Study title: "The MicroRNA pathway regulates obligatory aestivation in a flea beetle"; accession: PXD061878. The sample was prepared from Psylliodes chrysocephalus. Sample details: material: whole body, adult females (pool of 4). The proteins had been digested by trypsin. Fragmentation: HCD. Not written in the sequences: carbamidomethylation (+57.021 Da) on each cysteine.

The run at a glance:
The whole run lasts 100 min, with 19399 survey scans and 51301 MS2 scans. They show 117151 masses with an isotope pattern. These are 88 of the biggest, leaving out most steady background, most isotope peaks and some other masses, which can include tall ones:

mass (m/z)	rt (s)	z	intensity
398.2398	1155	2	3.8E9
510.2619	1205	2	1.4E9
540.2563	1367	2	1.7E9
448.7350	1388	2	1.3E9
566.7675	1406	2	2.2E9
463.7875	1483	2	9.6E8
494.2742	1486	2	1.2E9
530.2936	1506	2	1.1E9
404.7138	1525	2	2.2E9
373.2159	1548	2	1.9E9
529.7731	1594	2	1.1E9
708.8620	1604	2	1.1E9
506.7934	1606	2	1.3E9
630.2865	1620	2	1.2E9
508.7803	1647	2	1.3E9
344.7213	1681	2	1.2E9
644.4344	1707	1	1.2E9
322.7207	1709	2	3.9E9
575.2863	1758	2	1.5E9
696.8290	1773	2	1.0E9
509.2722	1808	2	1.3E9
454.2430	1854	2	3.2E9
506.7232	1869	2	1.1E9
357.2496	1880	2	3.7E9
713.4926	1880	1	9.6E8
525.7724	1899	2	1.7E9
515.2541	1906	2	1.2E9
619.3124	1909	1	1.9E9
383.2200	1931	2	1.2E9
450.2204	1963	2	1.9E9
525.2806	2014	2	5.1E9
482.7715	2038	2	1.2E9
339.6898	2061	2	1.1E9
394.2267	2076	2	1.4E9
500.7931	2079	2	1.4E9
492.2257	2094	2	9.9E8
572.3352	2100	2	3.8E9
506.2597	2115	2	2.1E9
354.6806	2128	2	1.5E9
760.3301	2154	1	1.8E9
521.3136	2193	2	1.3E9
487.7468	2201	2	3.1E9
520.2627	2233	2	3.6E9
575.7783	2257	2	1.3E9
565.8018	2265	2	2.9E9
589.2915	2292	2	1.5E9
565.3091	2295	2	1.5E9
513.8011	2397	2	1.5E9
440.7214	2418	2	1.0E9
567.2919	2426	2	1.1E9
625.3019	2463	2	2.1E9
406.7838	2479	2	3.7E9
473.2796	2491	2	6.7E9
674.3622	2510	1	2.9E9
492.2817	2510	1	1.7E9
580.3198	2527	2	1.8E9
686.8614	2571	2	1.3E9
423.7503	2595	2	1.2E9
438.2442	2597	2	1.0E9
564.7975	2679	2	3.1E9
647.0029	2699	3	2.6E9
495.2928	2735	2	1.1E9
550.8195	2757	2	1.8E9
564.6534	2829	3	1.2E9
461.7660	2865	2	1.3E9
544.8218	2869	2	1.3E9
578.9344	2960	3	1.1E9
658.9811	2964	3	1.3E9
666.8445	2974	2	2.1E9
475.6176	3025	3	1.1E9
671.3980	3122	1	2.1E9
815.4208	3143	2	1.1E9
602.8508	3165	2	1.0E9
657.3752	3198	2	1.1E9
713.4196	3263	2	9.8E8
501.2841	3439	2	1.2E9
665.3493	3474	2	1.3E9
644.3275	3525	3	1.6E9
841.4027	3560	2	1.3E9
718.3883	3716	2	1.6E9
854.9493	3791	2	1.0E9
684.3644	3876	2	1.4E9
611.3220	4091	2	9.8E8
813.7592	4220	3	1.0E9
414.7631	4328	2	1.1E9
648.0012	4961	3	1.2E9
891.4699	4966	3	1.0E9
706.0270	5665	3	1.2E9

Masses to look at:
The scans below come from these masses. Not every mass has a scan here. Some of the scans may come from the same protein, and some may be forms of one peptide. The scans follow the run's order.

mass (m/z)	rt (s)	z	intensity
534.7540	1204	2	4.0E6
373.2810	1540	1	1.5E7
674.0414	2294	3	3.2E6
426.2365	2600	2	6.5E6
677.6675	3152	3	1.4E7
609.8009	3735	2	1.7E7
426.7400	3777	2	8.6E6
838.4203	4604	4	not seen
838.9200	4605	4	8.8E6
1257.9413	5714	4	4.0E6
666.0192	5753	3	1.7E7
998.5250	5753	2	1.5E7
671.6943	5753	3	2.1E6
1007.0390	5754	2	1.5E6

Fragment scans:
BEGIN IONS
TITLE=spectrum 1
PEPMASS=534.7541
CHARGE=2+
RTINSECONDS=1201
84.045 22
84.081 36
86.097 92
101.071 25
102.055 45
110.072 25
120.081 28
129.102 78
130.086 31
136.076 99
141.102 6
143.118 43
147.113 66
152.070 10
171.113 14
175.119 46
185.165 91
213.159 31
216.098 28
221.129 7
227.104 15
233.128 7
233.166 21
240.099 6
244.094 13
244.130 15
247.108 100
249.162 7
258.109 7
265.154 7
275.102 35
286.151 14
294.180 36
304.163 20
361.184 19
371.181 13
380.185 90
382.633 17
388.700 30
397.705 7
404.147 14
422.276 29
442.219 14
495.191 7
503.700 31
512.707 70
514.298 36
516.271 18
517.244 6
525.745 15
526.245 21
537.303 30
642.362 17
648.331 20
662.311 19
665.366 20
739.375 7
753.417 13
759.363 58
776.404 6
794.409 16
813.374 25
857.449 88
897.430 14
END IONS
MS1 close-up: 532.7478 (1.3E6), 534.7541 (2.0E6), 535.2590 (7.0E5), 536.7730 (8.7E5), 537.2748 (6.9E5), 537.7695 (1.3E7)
Plausible peptides: {"[-17.0265]-QYEQDKFK": "firm"}
Source protein: T-complex protein 1 subunit epsilon (PSYICH_LOCUS14974, A0A9P0GH00)
Marked peaks:
* 84.045 = a1
* 84.081 = imm(K-NH3)
* 101.071 = imm(Q)
* 102.055 = imm(E)
* 120.081 = imm(F)
* 129.102 = y1-H2O
* 130.086 = y1-NH3
* 136.076 = imm(Y)
* 147.113 = y1
* 247.108 = a2
* 275.102 = b2
* 294.180 = y2
* 388.700 = y6-H2O^2
* 397.705 = y6^2
* 404.147 = b3
* 422.276 = y3
* 525.745 = p-H2O^2
* 526.245 = p-NH3^2
* 537.303 = y4
* 648.331 = y5-NH3
* 665.366 = y5
* 794.409 = y6

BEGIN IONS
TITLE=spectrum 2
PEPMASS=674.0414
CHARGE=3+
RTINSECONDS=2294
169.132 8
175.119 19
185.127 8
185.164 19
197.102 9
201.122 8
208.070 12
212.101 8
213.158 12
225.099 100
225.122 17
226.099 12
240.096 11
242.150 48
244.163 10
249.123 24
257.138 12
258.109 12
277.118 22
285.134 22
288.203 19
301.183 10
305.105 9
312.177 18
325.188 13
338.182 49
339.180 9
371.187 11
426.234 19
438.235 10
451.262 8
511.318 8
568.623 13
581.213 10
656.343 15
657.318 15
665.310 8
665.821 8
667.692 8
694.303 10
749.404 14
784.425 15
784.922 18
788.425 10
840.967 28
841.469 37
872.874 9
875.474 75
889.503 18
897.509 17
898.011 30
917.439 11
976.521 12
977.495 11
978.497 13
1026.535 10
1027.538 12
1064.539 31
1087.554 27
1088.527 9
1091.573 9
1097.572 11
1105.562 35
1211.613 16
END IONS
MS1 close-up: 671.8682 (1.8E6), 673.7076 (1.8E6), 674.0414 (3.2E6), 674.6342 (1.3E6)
Plausible peptides: {"SHILAASQIAHTVSTSLGPK with an M+2 precursor": "fair"}
Source protein: T-complex protein 1 subunit epsilon (PSYICH_LOCUS14974, A0A9P0GH00), if the peptide is right
Marked peaks:
* 197.102 = a2
* 225.099 = b2
* 242.150 = y5-H2O^2
* 244.163 = y2
* 301.183 = y3
* 338.182 = b3
* 451.262 = b4
* 667.692 = p-NH3^3
* 784.425 = y16^2
* 784.922 = y16^2 isotope
* 840.967 = y17^2
* 841.469 = y17^2 isotope
* 889.503 = y9
* 897.509 = y18^2
* 898.011 = y18^2 isotope

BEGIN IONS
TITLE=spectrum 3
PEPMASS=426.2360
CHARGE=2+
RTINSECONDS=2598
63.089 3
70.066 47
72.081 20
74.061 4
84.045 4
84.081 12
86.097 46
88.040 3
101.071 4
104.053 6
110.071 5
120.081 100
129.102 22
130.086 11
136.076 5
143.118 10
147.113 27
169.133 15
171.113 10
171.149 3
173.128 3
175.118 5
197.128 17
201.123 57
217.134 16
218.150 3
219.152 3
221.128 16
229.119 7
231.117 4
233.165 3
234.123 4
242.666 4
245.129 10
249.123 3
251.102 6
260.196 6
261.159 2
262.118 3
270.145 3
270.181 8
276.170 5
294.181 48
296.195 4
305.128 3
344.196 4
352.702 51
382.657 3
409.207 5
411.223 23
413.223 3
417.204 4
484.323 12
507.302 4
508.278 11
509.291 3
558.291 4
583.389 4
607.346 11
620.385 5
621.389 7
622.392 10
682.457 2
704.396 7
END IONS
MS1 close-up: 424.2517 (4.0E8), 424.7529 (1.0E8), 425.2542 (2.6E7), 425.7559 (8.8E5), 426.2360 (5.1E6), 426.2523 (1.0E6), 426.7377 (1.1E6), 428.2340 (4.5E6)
Plausible peptides: {"FPVVDFK": "firm"}
Source protein: Ceramide transfer protein (PSYICH_LOCUS15446, A0A9P0DER6)
Marked peaks:
* 70.066 = imm(P)
* 72.081 = imm(V)
* 84.081 = imm(K-NH3)
* 88.040 = imm(D)
* 120.081 = imm(F)
* 129.102 = y1-H2O
* 130.086 = y1-NH3
* 147.113 = y1
* 169.133 = int PV-CO
* 197.128 = int PV
* 217.134 = a2
* 245.129 = b2
* 276.170 = y2-H2O
* 294.181 = y2
* 296.195 = int PVV
* 344.196 = b3
* 352.702 = y6^2
* 409.207 = y3
* 411.223 = int PVVD
* 508.278 = y4
* 558.291 = b5
* 607.346 = y5
* 704.396 = y6
Probably mixed in: GLVVPVIR (2+, m/z 426.79): b2 171.113, y1 175.118, b3 270.181, y4 484.323, y5 583.389, y6 682.457

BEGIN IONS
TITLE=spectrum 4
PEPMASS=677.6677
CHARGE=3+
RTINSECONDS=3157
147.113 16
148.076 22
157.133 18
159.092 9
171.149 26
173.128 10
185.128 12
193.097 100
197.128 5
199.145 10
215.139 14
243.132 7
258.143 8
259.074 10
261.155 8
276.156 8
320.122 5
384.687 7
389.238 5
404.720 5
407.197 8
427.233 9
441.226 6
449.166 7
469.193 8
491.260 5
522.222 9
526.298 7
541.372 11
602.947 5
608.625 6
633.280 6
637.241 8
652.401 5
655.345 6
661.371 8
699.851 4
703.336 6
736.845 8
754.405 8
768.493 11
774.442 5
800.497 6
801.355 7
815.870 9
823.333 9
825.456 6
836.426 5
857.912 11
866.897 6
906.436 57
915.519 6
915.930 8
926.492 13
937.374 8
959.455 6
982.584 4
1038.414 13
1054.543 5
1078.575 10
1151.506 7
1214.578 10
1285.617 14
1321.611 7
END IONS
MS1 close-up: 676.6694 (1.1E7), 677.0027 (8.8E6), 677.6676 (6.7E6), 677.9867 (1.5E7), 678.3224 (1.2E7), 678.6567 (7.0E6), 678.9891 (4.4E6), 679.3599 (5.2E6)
Plausible peptides: {"IADGFELACQTAVEHLEK": "firm"}
Source protein: T-complex protein 1 subunit epsilon (PSYICH_LOCUS14974, A0A9P0GH00)
Marked peaks:
* 147.113 = y1
* 157.133 = a2
* 185.128 = b2
* 258.143 = y2-H2O
* 276.156 = y2
* 320.122 = int DGF
* 389.238 = y3
* 404.720 = y7-NH3^2
* 449.166 = int DGFE
* 526.298 = y4
* 633.280 = b6
* 655.345 = y5
* 699.851 = y12^2
* 754.405 = y6
* 825.456 = y7
* 857.912 = y15-NH3^2
* 926.492 = y8
* 959.455 = y17^2
* 1054.543 = y9
* 1214.578 = y10
* 1285.617 = y11

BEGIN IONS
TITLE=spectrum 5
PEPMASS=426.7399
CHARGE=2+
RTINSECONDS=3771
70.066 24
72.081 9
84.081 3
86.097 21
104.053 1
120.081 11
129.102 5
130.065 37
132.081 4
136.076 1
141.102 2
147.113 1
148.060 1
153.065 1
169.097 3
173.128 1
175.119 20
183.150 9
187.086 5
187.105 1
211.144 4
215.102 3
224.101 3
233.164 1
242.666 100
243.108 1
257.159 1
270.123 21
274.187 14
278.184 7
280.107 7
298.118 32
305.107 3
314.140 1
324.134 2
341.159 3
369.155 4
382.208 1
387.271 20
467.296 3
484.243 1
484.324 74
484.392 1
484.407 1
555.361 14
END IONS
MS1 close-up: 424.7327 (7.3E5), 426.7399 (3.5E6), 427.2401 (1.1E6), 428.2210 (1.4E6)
Plausible peptides: {"[-17.0265]-QWAPLVR": "firm"}
Source protein: Vacuolar protein sorting-associated protein 62 (PSYICH_LOCUS12780, A0A9P0GJ25)
Marked peaks:
* 70.066 = imm(P)
* 72.081 = imm(V)
* 86.097 = imm(L/I)
* 141.102 = int AP-CO
* 169.097 = int AP
* 175.119 = y1
* 183.150 = int PL-CO
* 211.144 = int PL
* 242.666 = y4^2
* 257.159 = y2-NH3
* 270.123 = a2
* 274.187 = y2
* 278.184 = y5^2
* 280.107 = b2-H2O
* 298.118 = b2
* 341.159 = a3
* 369.155 = b3
* 387.271 = y3
* 467.296 = y4-NH3
* 484.324 = y4
* 555.361 = y5

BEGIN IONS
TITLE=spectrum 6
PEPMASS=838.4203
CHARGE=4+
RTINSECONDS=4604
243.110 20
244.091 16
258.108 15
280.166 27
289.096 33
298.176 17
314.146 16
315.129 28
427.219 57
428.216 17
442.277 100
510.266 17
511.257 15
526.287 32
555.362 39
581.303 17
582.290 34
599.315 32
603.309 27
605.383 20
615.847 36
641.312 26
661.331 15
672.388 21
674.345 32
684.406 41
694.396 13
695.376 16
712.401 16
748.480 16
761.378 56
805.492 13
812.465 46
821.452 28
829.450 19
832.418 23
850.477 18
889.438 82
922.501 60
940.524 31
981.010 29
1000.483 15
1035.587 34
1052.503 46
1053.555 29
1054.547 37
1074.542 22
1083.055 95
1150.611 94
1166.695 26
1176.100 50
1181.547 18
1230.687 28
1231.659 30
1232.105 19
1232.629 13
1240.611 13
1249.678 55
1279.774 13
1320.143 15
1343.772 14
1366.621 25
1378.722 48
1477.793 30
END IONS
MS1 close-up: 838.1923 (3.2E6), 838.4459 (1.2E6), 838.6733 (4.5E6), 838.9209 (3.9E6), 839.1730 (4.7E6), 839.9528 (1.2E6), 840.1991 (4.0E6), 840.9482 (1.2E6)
Plausible peptides: {"NAGATLAICQWGFDDEANHLLLQQELPAVR": "firm"}
Source protein: T-complex protein 1 subunit epsilon (PSYICH_LOCUS14974, A0A9P0GH00)
Marked peaks:
* 243.110 = b3
* 258.108 = int QE
* 289.096 = int CQ
* 314.146 = b4
* 315.129 = int EAN
* 442.277 = y4
* 510.266 = b6-H2O
* 511.257 = b6-NH3
* 555.362 = y5
* 581.303 = b7-H2O
* 582.290 = b7-NH3
* 599.315 = b7
* 684.406 = y6
* 694.396 = b8-H2O
* 695.376 = b8-NH3
* 712.401 = b8
* 812.465 = y7
* 940.524 = y8
* 981.010 = y17^2
* 1000.483 = b10
* 1054.547 = y18^2
* 1074.542 = y19-NH3^2
* 1083.055 = y19^2
* 1166.695 = y10
* 1176.100 = y20^2
* 1279.774 = y11
* 1320.143 = y22^2
Probably mixed in: ILGTHIIGPAAGELINEAVLGQEYGASAEDIAR (4+, m/z 837.94): y5 603.309, y6 674.345, y7 761.378, b8 805.492, y8 832.418, y9 889.438, y10 1052.503, y11 1181.547, b13 1230.687, b14 1343.772, y13 1366.621

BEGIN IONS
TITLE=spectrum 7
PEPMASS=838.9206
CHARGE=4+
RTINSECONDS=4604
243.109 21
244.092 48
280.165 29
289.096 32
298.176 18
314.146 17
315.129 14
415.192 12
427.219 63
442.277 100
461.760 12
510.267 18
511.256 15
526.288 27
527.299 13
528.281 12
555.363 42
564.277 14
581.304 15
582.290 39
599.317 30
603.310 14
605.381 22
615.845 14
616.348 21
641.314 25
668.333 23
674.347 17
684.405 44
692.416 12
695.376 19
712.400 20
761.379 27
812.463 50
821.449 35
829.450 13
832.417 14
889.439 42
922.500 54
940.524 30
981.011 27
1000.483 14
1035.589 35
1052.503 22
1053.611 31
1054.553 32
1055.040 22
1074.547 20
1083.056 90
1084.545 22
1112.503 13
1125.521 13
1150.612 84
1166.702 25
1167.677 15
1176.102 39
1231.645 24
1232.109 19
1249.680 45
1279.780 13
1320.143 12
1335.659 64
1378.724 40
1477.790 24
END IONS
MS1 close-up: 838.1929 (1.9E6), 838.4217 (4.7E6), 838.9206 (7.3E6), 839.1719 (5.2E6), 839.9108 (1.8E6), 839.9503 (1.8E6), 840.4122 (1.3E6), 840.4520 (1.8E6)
Plausible peptides: {"NAGATLAICQWGFDDEANHLLLQQELPAVR with an M+2 precursor": "firm"}
Source protein: T-complex protein 1 subunit epsilon (PSYICH_LOCUS14974, A0A9P0GH00)
Marked peaks:
* 243.109 = b3
* 289.096 = int CQ
* 314.146 = b4
* 315.129 = int EAN
* 415.192 = b5
* 442.277 = y4
* 461.760 = y8-H2O^2
* 510.267 = b6-H2O
* 511.256 = b6-NH3
* 527.299 = y9^2
* 528.281 = b6
* 555.363 = y5
* 581.304 = b7-H2O
* 582.290 = b7-NH3
* 599.317 = b7
* 684.405 = y6
* 695.376 = b8-NH3
* 712.400 = b8
* 812.463 = y7
* 922.500 = y8-H2O
* 940.524 = y8
* 981.011 = y17^2
* 1000.483 = b10
* 1035.589 = y9-H2O
* 1053.611 = y9
* 1054.553 = y18^2
* 1074.547 = y19-NH3^2
* 1083.056 = y19^2
* 1166.702 = y10
* 1176.102 = y20^2
* 1279.780 = y11
* 1320.143 = y22^2

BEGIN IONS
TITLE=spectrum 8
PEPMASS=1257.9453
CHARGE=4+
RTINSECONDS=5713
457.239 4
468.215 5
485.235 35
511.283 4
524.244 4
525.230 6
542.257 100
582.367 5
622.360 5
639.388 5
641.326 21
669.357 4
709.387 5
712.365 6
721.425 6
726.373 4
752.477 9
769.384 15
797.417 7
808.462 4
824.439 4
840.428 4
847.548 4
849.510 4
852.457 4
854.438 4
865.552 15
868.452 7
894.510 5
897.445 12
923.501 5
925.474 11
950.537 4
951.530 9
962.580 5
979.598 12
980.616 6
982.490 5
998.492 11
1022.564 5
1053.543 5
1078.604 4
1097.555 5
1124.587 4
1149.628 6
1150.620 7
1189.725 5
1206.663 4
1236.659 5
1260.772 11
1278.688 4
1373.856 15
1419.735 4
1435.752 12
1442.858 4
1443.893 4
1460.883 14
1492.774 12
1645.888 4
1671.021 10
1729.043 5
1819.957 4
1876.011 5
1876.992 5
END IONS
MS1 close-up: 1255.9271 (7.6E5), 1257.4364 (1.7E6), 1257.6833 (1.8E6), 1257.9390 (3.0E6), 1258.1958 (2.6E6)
Plausible peptides: unidentified

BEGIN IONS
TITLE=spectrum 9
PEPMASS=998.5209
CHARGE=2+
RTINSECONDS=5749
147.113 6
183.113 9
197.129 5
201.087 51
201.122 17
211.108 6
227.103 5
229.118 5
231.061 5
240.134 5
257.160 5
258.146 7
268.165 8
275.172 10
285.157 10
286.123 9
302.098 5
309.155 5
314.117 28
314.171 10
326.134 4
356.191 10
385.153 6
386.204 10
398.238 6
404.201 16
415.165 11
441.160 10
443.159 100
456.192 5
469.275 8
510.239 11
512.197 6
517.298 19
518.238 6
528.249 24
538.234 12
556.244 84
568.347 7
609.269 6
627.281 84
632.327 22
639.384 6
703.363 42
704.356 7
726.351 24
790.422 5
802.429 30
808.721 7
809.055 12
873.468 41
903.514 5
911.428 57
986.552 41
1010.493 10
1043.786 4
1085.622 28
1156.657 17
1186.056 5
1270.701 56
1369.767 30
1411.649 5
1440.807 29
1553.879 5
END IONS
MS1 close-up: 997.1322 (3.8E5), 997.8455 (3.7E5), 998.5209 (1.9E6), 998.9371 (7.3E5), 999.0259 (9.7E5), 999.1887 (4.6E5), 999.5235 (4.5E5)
Plausible peptides: {"[-17.0265]-QMAEIAVNAVLAVADLEQK": "firm"}
Source protein: T-complex protein 1 subunit epsilon (PSYICH_LOCUS14974, A0A9P0GH00)
Marked peaks:
* 147.113 = y1
* 201.087 = int AE
* 201.122 = int DL-CO
* 229.118 = int DL
* 257.160 = y2-H2O
* 258.146 = y2-NH3
* 275.172 = y2
* 285.157 = int AVN
* 286.123 = a3
* 314.117 = b3
* 314.171 = int AEI
* 356.191 = int AVNA
* 386.204 = y3-H2O
* 398.238 = int IAVN
* 415.165 = a4
* 443.159 = b4
* 517.298 = y4
* 528.249 = a5
* 538.234 = b5-H2O
* 556.244 = b5
* 609.269 = b6-H2O
* 627.281 = b6
* 632.327 = y5
* 703.363 = y6
* 726.351 = b7
* 802.429 = y7
* 873.468 = y8
* 911.428 = b9
* 986.552 = y9
* 1010.493 = b10
* 1085.622 = y10
* 1156.657 = y11
* 1270.701 = y12
* 1369.767 = y13
* 1440.807 = y14
* 1553.879 = y15

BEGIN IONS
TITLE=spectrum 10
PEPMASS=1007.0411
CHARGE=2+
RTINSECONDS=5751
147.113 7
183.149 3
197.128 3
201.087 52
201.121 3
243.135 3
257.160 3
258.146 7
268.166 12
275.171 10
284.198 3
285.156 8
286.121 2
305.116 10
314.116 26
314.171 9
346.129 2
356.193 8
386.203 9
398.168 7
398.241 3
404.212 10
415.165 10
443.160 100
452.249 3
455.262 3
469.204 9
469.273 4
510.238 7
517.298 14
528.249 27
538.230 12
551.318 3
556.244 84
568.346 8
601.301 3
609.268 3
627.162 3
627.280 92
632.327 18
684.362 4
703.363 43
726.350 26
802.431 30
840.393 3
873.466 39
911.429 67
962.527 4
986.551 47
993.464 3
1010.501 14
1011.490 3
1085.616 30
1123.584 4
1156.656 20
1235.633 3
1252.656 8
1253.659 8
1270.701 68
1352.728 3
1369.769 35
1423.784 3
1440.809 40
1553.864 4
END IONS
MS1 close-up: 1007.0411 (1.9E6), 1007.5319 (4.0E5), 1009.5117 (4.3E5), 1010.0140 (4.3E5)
Compared with scan 9, the neutral mass is about 17.04 Da heavier. Shared peaks include that scan's y7, y8, y9, y10, y11, y12, y13 and y14.
Plausible peptides: {"QMAEIAVNAVLAVADLEQK": "firm"}
Source protein: T-complex protein 1 subunit epsilon (PSYICH_LOCUS14974, A0A9P0GH00)
Marked peaks:
* 147.113 = y1
* 201.087 = int AE
* 243.135 = int EI
* 257.160 = y2-H2O
* 258.146 = y2-NH3
* 275.171 = y2
* 284.198 = int IAV
* 285.156 = int AVN
* 314.116 = b3-NH3
* 314.171 = int AEI
* 356.193 = int AVNA
* 386.203 = y3-H2O
* 398.241 = int IAVN
* 404.212 = y3
* 443.160 = b4-NH3
* 517.298 = y4
* 556.244 = b5-NH3
* 627.280 = b6-NH3
* 632.327 = y5
* 703.363 = y6
* 726.350 = b7-NH3
* 802.431 = y7
* 840.393 = b8-NH3
* 873.466 = y8
* 911.429 = b9-NH3
* 986.551 = y9
* 1010.501 = b10-NH3
* 1085.616 = y10
* 1123.584 = b11-NH3
* 1156.656 = y11
* 1270.701 = y12
* 1369.769 = y13
* 1423.784 = y14-NH3
* 1440.809 = y14

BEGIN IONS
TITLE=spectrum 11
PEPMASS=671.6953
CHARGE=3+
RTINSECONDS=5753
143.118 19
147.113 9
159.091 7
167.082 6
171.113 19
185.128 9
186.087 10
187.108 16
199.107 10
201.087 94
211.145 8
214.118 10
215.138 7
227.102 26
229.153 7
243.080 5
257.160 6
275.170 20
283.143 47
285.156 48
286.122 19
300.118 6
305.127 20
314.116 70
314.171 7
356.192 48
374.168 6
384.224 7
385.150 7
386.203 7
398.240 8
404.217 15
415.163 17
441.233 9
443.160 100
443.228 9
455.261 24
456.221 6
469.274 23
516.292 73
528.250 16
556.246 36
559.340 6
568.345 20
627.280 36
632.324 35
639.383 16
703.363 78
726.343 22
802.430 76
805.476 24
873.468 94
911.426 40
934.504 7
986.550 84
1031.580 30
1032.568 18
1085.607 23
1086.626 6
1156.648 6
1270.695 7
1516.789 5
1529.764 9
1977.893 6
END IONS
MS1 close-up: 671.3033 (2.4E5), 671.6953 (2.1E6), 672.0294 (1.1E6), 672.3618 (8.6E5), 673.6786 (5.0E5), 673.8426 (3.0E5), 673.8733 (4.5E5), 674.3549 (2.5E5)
The same neutral mass as scan 10, at another charge and at about the same time. Recurring here: that scan's y5, y6, y7, y8, y9, y10, y11 and y12.
Plausible peptides: {"QMAEIAVNAVLAVADLEQK": "firm"}
Source protein: T-complex protein 1 subunit epsilon (PSYICH_LOCUS14974, A0A9P0GH00)
Marked peaks:
* 143.118 = int AV-CO
* 147.113 = y1
* 171.113 = int AV
* 185.128 = int IA
* 186.087 = int NA
* 201.087 = int AE
* 214.118 = int VN
* 243.080 = b2-NH3
* 257.160 = y2-H2O
* 275.170 = y2
* 285.156 = int AVN
* 314.116 = b3-NH3
* 314.171 = int AEI
* 356.192 = int AVNA
* 384.224 = int VNAV
* 386.203 = y3-H2O
* 398.240 = int IAVN
* 404.217 = y3
* 443.160 = b4-NH3
* 556.246 = b5-NH3
* 627.280 = b6-NH3
* 632.324 = y5
* 703.363 = y6
* 726.343 = b7-NH3
* 802.430 = y7
* 873.468 = y8
* 911.426 = b9-NH3
* 934.504 = y18-NH3^2
* 986.550 = y9
* 1085.607 = y10
* 1156.648 = y11
* 1270.695 = y12

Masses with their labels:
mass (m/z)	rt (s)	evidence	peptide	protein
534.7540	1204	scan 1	[-17.0265]-QYEQDKFK	T-complex protein 1 subunit epsilon (A0A9P0GH00)
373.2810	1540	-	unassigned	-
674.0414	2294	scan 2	SHILAASQIAHTVSTSLGPK with an M+2 precursor (uncertain)	T-complex protein 1 subunit epsilon (A0A9P0GH00), if the peptide is right
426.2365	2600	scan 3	FPVVDFK	Ceramide transfer protein (A0A9P0DER6)
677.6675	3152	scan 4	IADGFELACQTAVEHLEK	T-complex protein 1 subunit epsilon (A0A9P0GH00)
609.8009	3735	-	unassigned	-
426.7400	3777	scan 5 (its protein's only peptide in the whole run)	[-17.0265]-QWAPLVR	Vacuolar protein sorting-associated protein 62 (A0A9P0GJ25) (rests on one peptide)
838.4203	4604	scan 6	NAGATLAICQWGFDDEANHLLLQQELPAVR	T-complex protein 1 subunit epsilon (A0A9P0GH00)
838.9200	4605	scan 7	NAGATLAICQWGFDDEANHLLLQQELPAVR with an M+2 precursor	T-complex protein 1 subunit epsilon (A0A9P0GH00)
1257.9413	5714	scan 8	unassigned	-
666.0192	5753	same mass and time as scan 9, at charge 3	[-17.0265]-QMAEIAVNAVLAVADLEQK	T-complex protein 1 subunit epsilon (A0A9P0GH00)
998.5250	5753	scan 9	[-17.0265]-QMAEIAVNAVLAVADLEQK	T-complex protein 1 subunit epsilon (A0A9P0GH00)
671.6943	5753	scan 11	QMAEIAVNAVLAVADLEQK	T-complex protein 1 subunit epsilon (A0A9P0GH00)
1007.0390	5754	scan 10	QMAEIAVNAVLAVADLEQK	T-complex protein 1 subunit epsilon (A0A9P0GH00)

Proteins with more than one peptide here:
- Scans 1, 4, 6, 7, 9, 10 and 11: 4 peptides of T-complex protein 1 subunit epsilon (PSYICH_LOCUS14974, A0A9P0GH00). These scans cover residues 134-151, 185-203, 280-287 and 295-324 of its 540 residues. Scan 2 may belong here too.